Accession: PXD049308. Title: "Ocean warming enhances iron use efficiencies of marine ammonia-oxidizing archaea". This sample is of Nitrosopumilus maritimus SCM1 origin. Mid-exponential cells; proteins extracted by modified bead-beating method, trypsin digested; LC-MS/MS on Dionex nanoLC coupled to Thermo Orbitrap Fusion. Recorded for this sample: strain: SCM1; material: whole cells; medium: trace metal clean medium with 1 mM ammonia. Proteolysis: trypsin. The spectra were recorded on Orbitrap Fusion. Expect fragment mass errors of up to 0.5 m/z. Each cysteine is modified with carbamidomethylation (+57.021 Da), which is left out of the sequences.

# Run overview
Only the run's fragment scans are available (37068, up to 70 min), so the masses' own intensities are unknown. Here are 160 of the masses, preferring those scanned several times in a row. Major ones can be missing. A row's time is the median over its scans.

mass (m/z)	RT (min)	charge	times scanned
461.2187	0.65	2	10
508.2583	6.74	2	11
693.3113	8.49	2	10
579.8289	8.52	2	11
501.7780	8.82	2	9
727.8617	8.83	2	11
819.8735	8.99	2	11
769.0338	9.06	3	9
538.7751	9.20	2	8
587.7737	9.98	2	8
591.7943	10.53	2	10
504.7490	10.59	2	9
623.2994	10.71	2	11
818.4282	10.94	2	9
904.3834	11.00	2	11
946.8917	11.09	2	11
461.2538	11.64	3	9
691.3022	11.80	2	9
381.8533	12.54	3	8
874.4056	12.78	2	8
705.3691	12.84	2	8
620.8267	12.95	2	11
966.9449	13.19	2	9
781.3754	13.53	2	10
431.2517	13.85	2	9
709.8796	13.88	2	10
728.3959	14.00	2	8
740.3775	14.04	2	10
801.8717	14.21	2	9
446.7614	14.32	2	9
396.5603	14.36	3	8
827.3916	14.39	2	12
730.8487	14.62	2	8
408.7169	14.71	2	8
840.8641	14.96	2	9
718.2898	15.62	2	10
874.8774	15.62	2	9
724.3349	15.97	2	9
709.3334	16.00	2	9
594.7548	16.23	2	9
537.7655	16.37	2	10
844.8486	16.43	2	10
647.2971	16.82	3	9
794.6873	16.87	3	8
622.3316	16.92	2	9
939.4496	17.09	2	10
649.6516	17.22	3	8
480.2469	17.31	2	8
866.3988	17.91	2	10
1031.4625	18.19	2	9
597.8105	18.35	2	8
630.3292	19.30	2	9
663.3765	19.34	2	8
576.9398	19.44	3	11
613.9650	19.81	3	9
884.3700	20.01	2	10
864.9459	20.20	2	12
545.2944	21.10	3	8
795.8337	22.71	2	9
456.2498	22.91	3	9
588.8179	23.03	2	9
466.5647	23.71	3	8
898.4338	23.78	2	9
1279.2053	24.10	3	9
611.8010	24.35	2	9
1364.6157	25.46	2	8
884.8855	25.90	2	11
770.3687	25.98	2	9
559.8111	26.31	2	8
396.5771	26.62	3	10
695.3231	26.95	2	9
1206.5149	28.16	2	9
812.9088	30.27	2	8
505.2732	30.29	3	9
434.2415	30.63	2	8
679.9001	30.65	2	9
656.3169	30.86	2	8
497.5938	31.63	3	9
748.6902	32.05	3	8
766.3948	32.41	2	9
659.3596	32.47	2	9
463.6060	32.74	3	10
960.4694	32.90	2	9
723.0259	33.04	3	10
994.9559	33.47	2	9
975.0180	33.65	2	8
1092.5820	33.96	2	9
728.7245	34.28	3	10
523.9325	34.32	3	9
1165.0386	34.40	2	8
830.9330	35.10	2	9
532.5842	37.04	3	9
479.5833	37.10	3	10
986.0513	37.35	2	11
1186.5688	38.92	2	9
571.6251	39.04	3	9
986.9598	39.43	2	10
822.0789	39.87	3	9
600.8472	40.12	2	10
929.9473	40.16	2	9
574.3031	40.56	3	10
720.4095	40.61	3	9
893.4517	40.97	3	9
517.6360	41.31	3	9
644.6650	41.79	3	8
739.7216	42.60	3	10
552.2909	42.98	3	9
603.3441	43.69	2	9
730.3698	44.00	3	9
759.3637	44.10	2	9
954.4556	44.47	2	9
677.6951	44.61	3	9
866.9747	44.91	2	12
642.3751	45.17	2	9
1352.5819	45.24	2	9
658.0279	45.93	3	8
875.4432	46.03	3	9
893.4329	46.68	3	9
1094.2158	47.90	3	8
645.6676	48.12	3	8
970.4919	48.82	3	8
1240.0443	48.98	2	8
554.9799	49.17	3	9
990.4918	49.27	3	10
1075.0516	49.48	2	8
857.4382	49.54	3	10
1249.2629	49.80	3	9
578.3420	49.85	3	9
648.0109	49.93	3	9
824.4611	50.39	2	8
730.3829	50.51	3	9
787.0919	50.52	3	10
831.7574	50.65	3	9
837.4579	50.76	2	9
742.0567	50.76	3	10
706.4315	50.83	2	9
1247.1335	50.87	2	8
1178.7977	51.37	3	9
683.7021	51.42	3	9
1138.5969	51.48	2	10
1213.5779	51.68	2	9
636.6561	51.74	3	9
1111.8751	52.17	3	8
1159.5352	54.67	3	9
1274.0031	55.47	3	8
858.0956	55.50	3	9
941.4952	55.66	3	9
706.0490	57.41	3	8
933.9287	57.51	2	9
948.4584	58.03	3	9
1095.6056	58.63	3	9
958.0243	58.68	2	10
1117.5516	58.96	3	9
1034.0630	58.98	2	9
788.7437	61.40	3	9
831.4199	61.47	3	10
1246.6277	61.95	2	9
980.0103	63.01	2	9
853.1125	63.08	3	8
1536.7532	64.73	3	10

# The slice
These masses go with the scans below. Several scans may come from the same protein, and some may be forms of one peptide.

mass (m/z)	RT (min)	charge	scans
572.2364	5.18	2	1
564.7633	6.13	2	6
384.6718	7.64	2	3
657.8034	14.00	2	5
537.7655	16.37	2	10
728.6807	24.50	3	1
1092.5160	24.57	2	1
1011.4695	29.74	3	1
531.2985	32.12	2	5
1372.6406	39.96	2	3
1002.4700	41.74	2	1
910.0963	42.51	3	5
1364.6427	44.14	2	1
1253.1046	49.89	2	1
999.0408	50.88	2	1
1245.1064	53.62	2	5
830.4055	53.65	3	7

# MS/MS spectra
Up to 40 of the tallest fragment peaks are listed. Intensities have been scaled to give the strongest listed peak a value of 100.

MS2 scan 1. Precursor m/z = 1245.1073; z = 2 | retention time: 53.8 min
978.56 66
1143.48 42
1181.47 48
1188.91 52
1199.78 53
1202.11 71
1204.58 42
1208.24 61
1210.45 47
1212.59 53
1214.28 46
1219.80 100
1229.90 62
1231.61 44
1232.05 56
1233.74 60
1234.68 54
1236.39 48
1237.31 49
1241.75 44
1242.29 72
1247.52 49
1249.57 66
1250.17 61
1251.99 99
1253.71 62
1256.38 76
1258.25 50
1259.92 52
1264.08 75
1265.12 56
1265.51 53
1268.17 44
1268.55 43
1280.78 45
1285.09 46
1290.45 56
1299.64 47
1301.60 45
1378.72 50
Call: ADLNPSSAELLDWVTSGQIDAMR (confidence 0.60)
From: Uncharacterized protein (Nmar_1538, A9A4Y0), if the peptide is right
Assignments: y9 (978.56) | y12 (1378.72) | precursor-H2O²⁺ (1236.39)

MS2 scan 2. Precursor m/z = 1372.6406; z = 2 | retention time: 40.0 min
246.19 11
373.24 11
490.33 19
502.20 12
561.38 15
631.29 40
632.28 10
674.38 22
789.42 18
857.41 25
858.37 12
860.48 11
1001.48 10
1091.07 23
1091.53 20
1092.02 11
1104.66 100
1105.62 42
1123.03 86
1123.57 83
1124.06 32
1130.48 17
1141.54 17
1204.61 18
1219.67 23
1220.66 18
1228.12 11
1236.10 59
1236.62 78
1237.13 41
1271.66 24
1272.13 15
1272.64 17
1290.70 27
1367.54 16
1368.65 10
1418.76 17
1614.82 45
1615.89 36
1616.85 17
Call: TTAPEPQM(+15.99)EEPVQADPFADLADEVK (confidence 0.99)
From: Blue (Type 1) copper domain protein (Nmar_1102, A9A4M0)
Assignments: y10 (1104.66) | y20²⁺ (1123.03) | y22²⁺ (1236.10) | y15 (1614.82) | y10 13C (1105.62) | y15 13C (1615.89) | y12 (1290.70) | y23²⁺ (1271.66) | y11 (1219.67) | y6 (674.38) | y4 (490.33) | y11 13C (1220.66) | y7 (789.42) | y13 (1418.76) | b10 (1130.48) | y5 (561.38) | a3 or y2 (246.19) | y8 (860.48) | b9 (1001.48)

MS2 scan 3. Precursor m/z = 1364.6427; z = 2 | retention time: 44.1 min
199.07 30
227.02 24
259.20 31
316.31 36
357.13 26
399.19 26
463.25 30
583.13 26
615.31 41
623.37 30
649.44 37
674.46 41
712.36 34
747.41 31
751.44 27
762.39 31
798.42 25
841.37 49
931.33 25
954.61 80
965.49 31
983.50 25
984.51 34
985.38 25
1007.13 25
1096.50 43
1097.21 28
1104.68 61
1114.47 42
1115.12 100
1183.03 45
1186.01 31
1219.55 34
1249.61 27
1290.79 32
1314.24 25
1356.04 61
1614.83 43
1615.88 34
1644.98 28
Relative to scan 2, the neutral mass is about 16.00 Da lighter. Recurring here: scan 2's y6, y10, y11, y12 and y15. Shifted by that mass, divided by the ion's charge: that scan's b10 to 1114.47, y20²⁺ to 1115.12.
Call: TTAPEPQMEEPVQADPFADLADEVK (confidence 0.90)
From: Blue (Type 1) copper domain protein (Nmar_1102, A9A4M0)
Assignments: y20²⁺ (1115.12) | y10 (1104.68) | precursor-H2O²⁺ (1356.04) | y15 (1614.83) | b10-H2O (1096.50) | b10 (1114.47) | y6 (674.46) | y15 13C (1615.88) | y11 (1219.55) | y12 (1290.79) | y3-H2O (357.13) | y24²⁺ (1314.24)

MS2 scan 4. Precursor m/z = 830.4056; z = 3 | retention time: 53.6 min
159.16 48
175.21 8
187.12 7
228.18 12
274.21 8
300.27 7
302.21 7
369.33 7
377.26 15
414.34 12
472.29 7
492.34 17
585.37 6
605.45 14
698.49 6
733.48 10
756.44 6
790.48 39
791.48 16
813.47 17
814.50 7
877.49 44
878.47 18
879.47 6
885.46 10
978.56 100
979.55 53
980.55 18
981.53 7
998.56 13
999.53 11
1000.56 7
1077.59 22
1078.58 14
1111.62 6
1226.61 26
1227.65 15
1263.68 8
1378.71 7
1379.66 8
Call: ADLNPSSAELLDWVTSGQIDAMR (confidence 0.99)
From: Uncharacterized protein (Nmar_1538, A9A4Y0)
Assignments: y9 (978.56) | y9 13C (979.55) | imm W (159.16) | y8 (877.49) | y7 (790.48) | b12 (1226.61) | y10 (1077.59) | y8 13C (878.47) | y4 (492.34) | y7 13C (791.48) | b12 13C (1227.65) | y3 (377.26) | y5 (605.45) | y10 13C (1078.58) | b10 (998.56) | b4 (414.34) | b9 (885.46) | y6 (733.48) | y1 (175.21) | y12 13C (1379.66) | y11 (1263.68) | y12 (1378.71) | b3 (300.27) | b2 (187.12) | b11 (1111.62) | b8 (756.44)

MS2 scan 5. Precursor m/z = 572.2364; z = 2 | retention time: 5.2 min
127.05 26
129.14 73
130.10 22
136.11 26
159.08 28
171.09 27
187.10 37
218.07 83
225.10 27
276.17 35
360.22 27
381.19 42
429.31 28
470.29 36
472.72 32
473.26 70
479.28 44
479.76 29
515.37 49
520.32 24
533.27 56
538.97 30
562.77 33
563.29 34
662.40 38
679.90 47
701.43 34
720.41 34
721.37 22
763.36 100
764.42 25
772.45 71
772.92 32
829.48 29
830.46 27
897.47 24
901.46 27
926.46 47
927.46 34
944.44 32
Call: CGYTEGAEEK (confidence 0.99)
From: Transcription termination factor Tfs (Nmar_1756, A9A2X5)
Assignments: y7 (763.36) | b2 (218.07) | y1-H2O (129.14) | y5 (533.27) | y8 (926.46) | b3 (381.19) | y6 (662.40) | y2 (276.17) | y8 13C (927.46) | precursor-H2O²⁺ (563.29) | imm Y (136.11) | y7 13C (764.42)

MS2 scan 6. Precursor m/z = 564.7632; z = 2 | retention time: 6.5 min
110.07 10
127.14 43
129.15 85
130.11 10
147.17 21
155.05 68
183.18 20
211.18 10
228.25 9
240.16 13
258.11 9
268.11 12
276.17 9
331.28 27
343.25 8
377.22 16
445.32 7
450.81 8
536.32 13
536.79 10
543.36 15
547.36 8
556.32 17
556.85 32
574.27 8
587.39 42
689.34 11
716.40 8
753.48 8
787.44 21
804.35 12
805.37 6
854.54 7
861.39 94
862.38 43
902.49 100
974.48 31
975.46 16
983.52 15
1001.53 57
Call: GPIGDDENPSK (confidence 0.99)
From: Blue (Type 1) copper domain protein (Nmar_1102, A9A4M0)
Assignments: y8 (861.39) | y1-H2O (129.15) | b2 (155.05) | y8 13C (862.38) | a2 (127.14) | y9 (974.48) | y3 (331.28) | y1 (147.17) | y9 13C (975.46) | a3 (240.16) | y10²⁺ (536.32) | y7 (804.35) | b3 (268.11) | y6 (689.34) | y5 (574.27) | y4 (445.32) | y7 13C (805.37)

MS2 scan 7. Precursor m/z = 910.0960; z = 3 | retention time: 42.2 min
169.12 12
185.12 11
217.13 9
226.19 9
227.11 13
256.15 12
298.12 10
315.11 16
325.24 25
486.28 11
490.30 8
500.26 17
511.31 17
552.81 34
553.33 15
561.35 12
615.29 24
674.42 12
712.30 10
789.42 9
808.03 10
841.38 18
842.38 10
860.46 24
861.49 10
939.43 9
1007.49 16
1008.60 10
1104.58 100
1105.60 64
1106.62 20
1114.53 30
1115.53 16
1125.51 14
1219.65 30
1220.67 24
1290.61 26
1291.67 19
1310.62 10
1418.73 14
The same neutral mass as scan 3, at another charge, but 2 min earlier. The peaks in common include that scan's b10, y6, y10, y11 and y12.
Call: TTAPEPQMEEPVQADPFADLADEVK (confidence 0.99)
From: Blue (Type 1) copper domain protein (Nmar_1102, A9A4M0)
Assignments: y10 (1104.58) | y10 13C (1105.60) | y10²⁺ (552.81) | y11 (1219.65) | b10 (1114.53) | y12 (1290.61) | y8 (860.46) | y11 13C (1220.67) | b5 (500.26) | y9 (1007.49) | b10 13C (1115.53) | y13 (1418.73) | y5 (561.35) | b3-H2O (256.15) | y6 (674.42) | b2-H2O (185.12) | b12 (1310.62) | y9 13C (1008.60) | y15²⁺ (808.03) | y7 (789.42) | y4 (490.30)

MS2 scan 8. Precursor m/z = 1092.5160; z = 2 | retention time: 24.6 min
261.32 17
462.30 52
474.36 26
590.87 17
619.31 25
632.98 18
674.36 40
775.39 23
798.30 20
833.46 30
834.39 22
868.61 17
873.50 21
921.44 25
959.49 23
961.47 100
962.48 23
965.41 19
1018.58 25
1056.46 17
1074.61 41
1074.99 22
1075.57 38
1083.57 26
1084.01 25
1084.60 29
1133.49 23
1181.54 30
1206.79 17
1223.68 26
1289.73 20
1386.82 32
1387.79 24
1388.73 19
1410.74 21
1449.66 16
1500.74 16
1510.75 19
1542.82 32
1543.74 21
Call: GPIGDDENPSKIWTPDGETR (confidence 0.90)
From: Blue (Type 1) copper domain protein (Nmar_1102, A9A4M0)
Assignments: y8 (961.47) | y4 (462.30) | y9 (1074.61) | y6 (674.36) | y12 (1386.82) | b12 (1223.68) | precursor-H2O²⁺ (1083.57) | y16-H2O²⁺ (921.44) | y12 13C (1387.79) | y8 13C (962.48) | y7 (775.39) | y11 (1289.73) | b8 (798.30) | b14 (1510.75) | b10-NH3 (965.41) | y13 (1500.74)

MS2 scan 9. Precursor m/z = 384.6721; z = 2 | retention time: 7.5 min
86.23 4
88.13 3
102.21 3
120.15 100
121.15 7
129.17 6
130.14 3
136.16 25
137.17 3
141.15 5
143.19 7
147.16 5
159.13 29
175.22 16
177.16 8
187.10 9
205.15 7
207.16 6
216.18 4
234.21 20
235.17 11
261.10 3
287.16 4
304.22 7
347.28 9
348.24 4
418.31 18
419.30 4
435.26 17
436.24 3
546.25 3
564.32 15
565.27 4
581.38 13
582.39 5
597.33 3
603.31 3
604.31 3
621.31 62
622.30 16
Call: not identified

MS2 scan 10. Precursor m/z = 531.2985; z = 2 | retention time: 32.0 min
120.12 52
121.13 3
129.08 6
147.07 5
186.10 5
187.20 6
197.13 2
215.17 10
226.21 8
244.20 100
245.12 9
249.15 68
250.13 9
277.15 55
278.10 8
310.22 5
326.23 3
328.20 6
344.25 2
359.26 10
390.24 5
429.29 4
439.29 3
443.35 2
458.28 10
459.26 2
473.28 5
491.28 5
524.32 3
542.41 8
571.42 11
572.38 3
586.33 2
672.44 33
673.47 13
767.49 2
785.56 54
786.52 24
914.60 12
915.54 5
Call: FELTLVDPK (confidence 0.99)
From: Blue (Type 1) copper domain protein (Nmar_1102, A9A4M0)
Assignments: y2 (244.20) | a2 (249.15) | b2 (277.15) | y7 (785.56) | y6 (672.44) | y7 13C (786.52) | y6 13C (673.47) | y8 (914.60) | y5 (571.42) | y4 (458.28) | y3 (359.26) | y2-H2O (226.21) | y1-H2O (129.08) | b8 (915.54) | b3 (390.24) | b4 (491.28) | b4-H2O (473.28) | y1 (147.07) | y5 13C (572.38) | b5-H2O (586.33) | y7-H2O (767.49) | y4 13C (459.26)

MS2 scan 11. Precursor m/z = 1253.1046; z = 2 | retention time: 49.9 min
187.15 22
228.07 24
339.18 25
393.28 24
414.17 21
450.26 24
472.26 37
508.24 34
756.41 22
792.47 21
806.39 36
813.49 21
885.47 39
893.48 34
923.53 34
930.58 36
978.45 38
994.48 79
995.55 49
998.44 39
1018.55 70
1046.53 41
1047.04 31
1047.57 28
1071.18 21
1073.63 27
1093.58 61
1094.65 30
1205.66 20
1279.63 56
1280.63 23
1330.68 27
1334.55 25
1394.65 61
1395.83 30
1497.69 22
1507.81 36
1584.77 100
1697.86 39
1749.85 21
Against scan 4, this peptide measures about 16.00 Da heavier. The peaks in common include that scan's b2, b4, b8, b9 and b10. Shifted by that mass: that scan's y3 to 393.28, y4 to 508.24, y7 to 806.39, y8 to 893.48, y9 to 994.48.
Call: ADLNPSSAELLDWVTSGQIDAM(+15.99)R (confidence 0.99)
From: Uncharacterized protein (Nmar_1538, A9A4Y0)
Assignments: y9 (994.48) | y10 (1093.58) | y12 (1394.65) | y11 (1279.63) | y9 13C (995.55) | y19²⁺ (1046.53) | b9 (885.47) | b10 (998.44) | y7 (806.39) | y13 (1507.81) | y8 (893.48) | y4 (508.24) | y12 13C (1395.83) | y10 13C (1094.65) | y3 (393.28) | y11 13C (1280.63) | b8 (756.41) | b2 (187.15) | b4 (414.17) | y15 (1749.85)

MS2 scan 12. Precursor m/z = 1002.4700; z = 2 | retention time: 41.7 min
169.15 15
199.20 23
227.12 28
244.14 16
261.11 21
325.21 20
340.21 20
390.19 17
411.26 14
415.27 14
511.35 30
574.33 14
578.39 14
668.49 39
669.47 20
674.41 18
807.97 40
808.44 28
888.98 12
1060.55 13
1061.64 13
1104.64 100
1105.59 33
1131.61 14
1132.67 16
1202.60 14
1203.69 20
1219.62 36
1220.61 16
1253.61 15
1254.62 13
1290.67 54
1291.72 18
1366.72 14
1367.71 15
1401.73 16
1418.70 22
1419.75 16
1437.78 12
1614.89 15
Against scan 7, the neutral mass is about 724.34 Da lighter. Shared peaks include that scan's y6, y10, y11, y12, y13 and y15²⁺. Moved by the same mass: that scan's b10 to 390.19 (b3 here).
Call: MEEPVQADPFADLADEVK (confidence 0.90)
From: Blue (Type 1) copper domain protein (Nmar_1102, A9A4M0)
Assignments: y10 (1104.64) | y12 (1290.67) | y15²⁺ (807.97) | y11 (1219.62) | y10 13C (1105.59) | y13 (1418.70) | b2 (261.11) | y6 (674.41) | y12 13C (1291.72) | b3 (390.19) | b2-NH3 (244.14) | y11 13C (1220.61) | y13-NH3 (1401.73) | y13 13C (1419.75) | y15 (1614.89) | y11-NH3 (1202.60)

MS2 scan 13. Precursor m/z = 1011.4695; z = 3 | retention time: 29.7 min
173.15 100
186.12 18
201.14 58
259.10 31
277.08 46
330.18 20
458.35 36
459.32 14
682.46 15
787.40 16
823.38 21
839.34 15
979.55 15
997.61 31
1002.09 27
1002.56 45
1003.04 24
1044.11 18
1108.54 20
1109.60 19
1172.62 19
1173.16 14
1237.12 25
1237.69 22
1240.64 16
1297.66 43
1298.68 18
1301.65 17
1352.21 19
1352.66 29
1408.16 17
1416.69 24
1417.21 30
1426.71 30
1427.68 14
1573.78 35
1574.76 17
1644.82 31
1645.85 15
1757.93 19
Call: TVETEEQEESILAFEGNEGEESHPTIK (confidence 0.99)
From: Transcription termination factor Tfs (Nmar_1756, A9A2X5)
Assignments: a2 (173.15) | b2 (201.14) | y12 (1297.66) | y4 (458.35) | y14 (1573.78) | y15 (1644.82) | y9 (997.61) | y13 (1426.71) | y22²⁺ (1237.12) | y25²⁺ (1416.69) | y20²⁺ or y10-H2O (1108.54) | b3 (330.18) | y21²⁺ (1172.62) | y16 (1757.93) | y24²⁺ (1352.21) | y12 13C (1298.68) | y19²⁺ (1044.11) | y14 13C (1574.76) | y23²⁺ (1301.65) | y11 (1240.64) | y14²⁺ (787.40) | y15 13C (1645.85) | y18²⁺ or y9-H2O (979.55) | y6 (682.46) | y4 13C (459.32) | y13 13C (1427.68)

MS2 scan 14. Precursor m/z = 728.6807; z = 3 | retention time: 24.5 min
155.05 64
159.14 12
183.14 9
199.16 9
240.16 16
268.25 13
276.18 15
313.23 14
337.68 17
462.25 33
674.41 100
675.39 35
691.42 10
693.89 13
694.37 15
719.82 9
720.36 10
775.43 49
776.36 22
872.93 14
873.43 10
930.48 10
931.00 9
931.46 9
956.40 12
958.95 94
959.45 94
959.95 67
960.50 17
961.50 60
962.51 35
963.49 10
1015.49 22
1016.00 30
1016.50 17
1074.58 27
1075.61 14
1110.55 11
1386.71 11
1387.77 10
Same neutral mass as scan 8, at another charge and at about the same time. The peaks in common include that scan's y4, y6, y7, y8, y9 and y12.
Call: GPIGDDENPSKIWTPDGETR (confidence 0.99)
From: Blue (Type 1) copper domain protein (Nmar_1102, A9A4M0)
Assignments: y6 (674.41) | y17²⁺ (958.95) | b2 (155.05) | y8 (961.50) | y7 (775.43) | y6 13C (675.39) | y8 13C (962.51) | y4 (462.25) | y9 (1074.58) | y7 13C (776.36) | y18²⁺ (1015.49) | y6²⁺ (337.68) | a3 (240.16) | y2 (276.18) | y15²⁺ (872.93) | y9 13C (1075.61) | b3 (268.25) | y12²⁺ (693.89) | imm W (159.14) | b11 (1110.55) | y12 (1386.71) | y12 13C (1387.77) | y16²⁺ (930.48)

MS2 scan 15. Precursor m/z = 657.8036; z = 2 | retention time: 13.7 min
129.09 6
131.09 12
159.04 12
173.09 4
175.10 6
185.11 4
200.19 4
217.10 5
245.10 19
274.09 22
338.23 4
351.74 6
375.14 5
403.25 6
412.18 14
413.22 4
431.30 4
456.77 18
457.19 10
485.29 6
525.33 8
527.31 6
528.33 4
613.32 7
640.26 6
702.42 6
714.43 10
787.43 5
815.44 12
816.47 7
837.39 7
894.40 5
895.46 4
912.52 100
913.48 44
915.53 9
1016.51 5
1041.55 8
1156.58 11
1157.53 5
Call: SADEPTTQFYR (confidence 0.99)
From: Transcription termination factor Tfs (Nmar_1756, A9A2X5)
Assignments: y7 (912.52) | y7 13C (913.48) | b3 (274.09) | y7²⁺ (456.77) | b2 (159.04) | y6 (815.44) | a2 (131.09) | y9 (1156.58) | y5 (714.43) | y8 (1041.55) | y4 (613.32) | y6 13C (816.47) | y3 (485.29) | y1 (175.10) | b7 (702.42) | b4 (403.25) | a4 (375.14) | y9 13C (1157.53) | y7-H2O (894.40) | y2 (338.23)

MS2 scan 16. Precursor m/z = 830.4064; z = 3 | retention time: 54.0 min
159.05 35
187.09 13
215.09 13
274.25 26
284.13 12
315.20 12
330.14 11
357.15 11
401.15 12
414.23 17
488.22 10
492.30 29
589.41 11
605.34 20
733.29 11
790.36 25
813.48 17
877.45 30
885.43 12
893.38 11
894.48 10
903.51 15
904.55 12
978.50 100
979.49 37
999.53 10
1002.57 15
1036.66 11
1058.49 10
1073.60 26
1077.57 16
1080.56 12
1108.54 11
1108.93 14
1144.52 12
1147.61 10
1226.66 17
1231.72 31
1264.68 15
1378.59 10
The same precursor as scan 4 and at about the same time. Shared peaks include that scan's y4, y5, y6, y7, y8, y9, y10 and y12.
Call: ADLNPSSAELLDWVTSGQIDAMR (confidence 0.99)
From: Uncharacterized protein (Nmar_1538, A9A4Y0)
Assignments: y9 (978.50) | y9 13C (979.49) | imm W (159.05) | y8 (877.45) | y4 (492.30) | y7 (790.36) | y5 (605.34) | b12 (1226.66) | b4 (414.23) | y10 (1077.57) | b2 (187.09) | b9 (885.43) | y6 (733.29) | y12 (1378.59) | b19²⁺ (999.53)

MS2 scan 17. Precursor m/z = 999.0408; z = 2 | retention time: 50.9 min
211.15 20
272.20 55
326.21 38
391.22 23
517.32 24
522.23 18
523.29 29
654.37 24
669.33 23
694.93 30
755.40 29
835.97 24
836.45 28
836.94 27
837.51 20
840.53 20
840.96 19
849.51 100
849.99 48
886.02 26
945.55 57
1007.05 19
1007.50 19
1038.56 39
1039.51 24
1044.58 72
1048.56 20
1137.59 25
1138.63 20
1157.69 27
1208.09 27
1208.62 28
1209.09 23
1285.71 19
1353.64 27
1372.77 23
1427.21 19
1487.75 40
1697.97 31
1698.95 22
Call: WLPIDNTIVSELVQQNK (confidence 0.90)
From: GCN5-related N-acetyltransferase (Nmar_0309, A9A421)
Assignments: y15²⁺ (849.51) | y9 (1044.58) | y8 (945.55) | a2 (272.20) | y13 (1487.75) | y15 (1697.97) | y10 (1157.69) | y4 (517.32) | y12 (1372.77) | y15 13C (1698.95) | b7 or y7-H2O (840.53)

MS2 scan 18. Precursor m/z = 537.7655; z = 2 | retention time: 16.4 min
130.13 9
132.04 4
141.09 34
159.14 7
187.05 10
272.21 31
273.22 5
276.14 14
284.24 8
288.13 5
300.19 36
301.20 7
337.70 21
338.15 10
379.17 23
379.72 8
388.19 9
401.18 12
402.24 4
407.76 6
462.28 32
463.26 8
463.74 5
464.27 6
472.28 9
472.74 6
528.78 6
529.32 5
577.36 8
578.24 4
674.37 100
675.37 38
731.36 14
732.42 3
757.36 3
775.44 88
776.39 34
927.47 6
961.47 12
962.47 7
Against scan 8, this peptide measures about 1109.50 Da lighter. The peaks in common include that scan's y4, y6, y7 and y8. Moved by the same mass: scan 8's b14 to 401.18 (b3 here).
Call: IWTPDGETR (confidence 0.99)
From: Blue (Type 1) copper domain protein (Nmar_1102, A9A4M0)
Assignments: y6 (674.37) | y7 (775.44) | y6 13C (675.37) | b2 (300.19) | y7 13C (776.39) | y4 (462.28) | a2 (272.21) | y7-H2O²⁺ (379.17) | y6²⁺ (337.70) | y2 (276.14) | b3 (401.18) | y8 (961.47) | y8-H2O²⁺ (472.28) | y3-NH3 or y7²⁺ (388.19) | y4 13C (463.26) | y5 (577.36) | y8 13C (962.47) | imm W (159.14) | precursor-H2O²⁺ (528.78) | y5 13C (578.24) | b3 13C (402.24) | y7-H2O (757.36)

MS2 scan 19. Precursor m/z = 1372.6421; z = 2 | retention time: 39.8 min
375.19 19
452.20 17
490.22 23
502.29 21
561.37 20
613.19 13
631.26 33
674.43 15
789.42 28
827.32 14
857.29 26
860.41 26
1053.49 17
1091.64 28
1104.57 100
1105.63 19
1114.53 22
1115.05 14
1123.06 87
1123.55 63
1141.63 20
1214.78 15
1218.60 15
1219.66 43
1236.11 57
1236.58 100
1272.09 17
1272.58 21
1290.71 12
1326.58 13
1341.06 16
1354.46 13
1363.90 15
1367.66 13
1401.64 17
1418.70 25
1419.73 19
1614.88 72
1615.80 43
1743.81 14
The same precursor as scan 2 and at about the same time. Shared peaks include scan 2's y8, y10, y11, y12, y13, y15, y20²⁺ and y22²⁺.
Call: TTAPEPQM(+15.99)EEPVQADPFADLADEVK (confidence 0.99)
From: Blue (Type 1) copper domain protein (Nmar_1102, A9A4M0)
Assignments: y10 (1104.57) | y20²⁺ (1123.06) | y15 (1614.88) | y22²⁺ (1236.11) | y15 13C (1615.80) | y11 (1219.66) | y7 (789.42) | y8 (860.41) | y13 (1418.70) | y4 (490.22) | y12-H2O (1272.58) | y5 (561.37) | y13 13C (1419.73) | y3 (375.19) | y10 13C (1105.63) | y13-NH3 (1401.64) | y6 (674.43) | precursor-H2O²⁺ (1363.90) | y16 (1743.81) | b12 (1326.58) | y12 (1290.71)

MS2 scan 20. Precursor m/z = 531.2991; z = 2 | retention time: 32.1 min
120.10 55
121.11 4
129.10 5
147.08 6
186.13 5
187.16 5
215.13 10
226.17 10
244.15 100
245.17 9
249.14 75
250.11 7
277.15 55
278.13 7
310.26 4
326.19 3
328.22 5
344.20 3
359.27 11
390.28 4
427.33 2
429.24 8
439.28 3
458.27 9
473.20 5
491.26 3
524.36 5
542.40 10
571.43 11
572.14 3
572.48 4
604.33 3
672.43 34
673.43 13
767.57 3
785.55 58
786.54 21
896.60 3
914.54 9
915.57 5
The same precursor as scan 10 and at about the same time. Recurring here: that scan's y1, y2, y3, y4, y5, y6, y7 and y8.
Call: FELTLVDPK (confidence 0.99)
From: Blue (Type 1) copper domain protein (Nmar_1102, A9A4M0)
Assignments: y2 (244.15) | a2 (249.14) | y7 (785.55) | b2 (277.15) | y6 (672.43) | y7 13C (786.54) | y6 13C (673.43) | y5 (571.43) | y3 (359.27) | y2-H2O (226.17) | y8 (914.54) | y4 (458.27) | y1 (147.08) | b4-H2O (473.20) | y1-H2O (129.10) | b3 (390.28) | b4 (491.26) | b5 (604.33) | y8-H2O (896.60) | y7-H2O (767.57)

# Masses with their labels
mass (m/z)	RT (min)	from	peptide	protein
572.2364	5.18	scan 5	CGYTEGAEEK	Transcription termination factor Tfs (A9A2X5)
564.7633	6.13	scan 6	GPIGDDENPSK	Blue (Type 1) copper domain protein (A9A4M0)
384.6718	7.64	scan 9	unassigned	-
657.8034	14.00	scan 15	SADEPTTQFYR	Transcription termination factor Tfs (A9A2X5)
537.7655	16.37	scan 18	IWTPDGETR	Blue (Type 1) copper domain protein (A9A4M0)
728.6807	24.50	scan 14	GPIGDDENPSKIWTPDGETR	Blue (Type 1) copper domain protein (A9A4M0)
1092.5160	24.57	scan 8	GPIGDDENPSKIWTPDGETR	Blue (Type 1) copper domain protein (A9A4M0)
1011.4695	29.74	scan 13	TVETEEQEESILAFEGNEGEESHPTIK	Transcription termination factor Tfs (A9A2X5)
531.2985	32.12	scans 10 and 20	FELTLVDPK	Blue (Type 1) copper domain protein (A9A4M0)
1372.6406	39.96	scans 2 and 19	TTAPEPQM(+15.99)EEPVQADPFADLADEVK	Blue (Type 1) copper domain protein (A9A4M0)
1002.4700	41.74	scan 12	MEEPVQADPFADLADEVK	Blue (Type 1) copper domain protein (A9A4M0)
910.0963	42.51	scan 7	TTAPEPQMEEPVQADPFADLADEVK	Blue (Type 1) copper domain protein (A9A4M0)
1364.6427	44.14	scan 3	TTAPEPQMEEPVQADPFADLADEVK	Blue (Type 1) copper domain protein (A9A4M0)
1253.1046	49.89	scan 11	ADLNPSSAELLDWVTSGQIDAM(+15.99)R	Uncharacterized protein (A9A4Y0)
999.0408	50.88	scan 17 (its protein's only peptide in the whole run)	WLPIDNTIVSELVQQNK	GCN5-related N-acetyltransferase (A9A421) (rests on one peptide)
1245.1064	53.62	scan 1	ADLNPSSAELLDWVTSGQIDAMR (uncertain)	Uncharacterized protein (A9A4Y0), if the peptide is right
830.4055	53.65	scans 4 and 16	ADLNPSSAELLDWVTSGQIDAMR	Uncharacterized protein (A9A4Y0)

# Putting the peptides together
- Scans 2, 3, 6, 7, 8, 10, 12, 14, 18, 19 and 20: 6 peptides of Blue (Type 1) copper domain protein (Nmar_1102, A9A4M0). These scans cover residues 43-67 and 126-154 of its 318 residues.
- Scans 5, 13 and 15: 3 peptides of Transcription termination factor Tfs (Nmar_1756, A9A2X5). These scans cover residues 23-32, 37-63 and 83-93 of its 105 residues.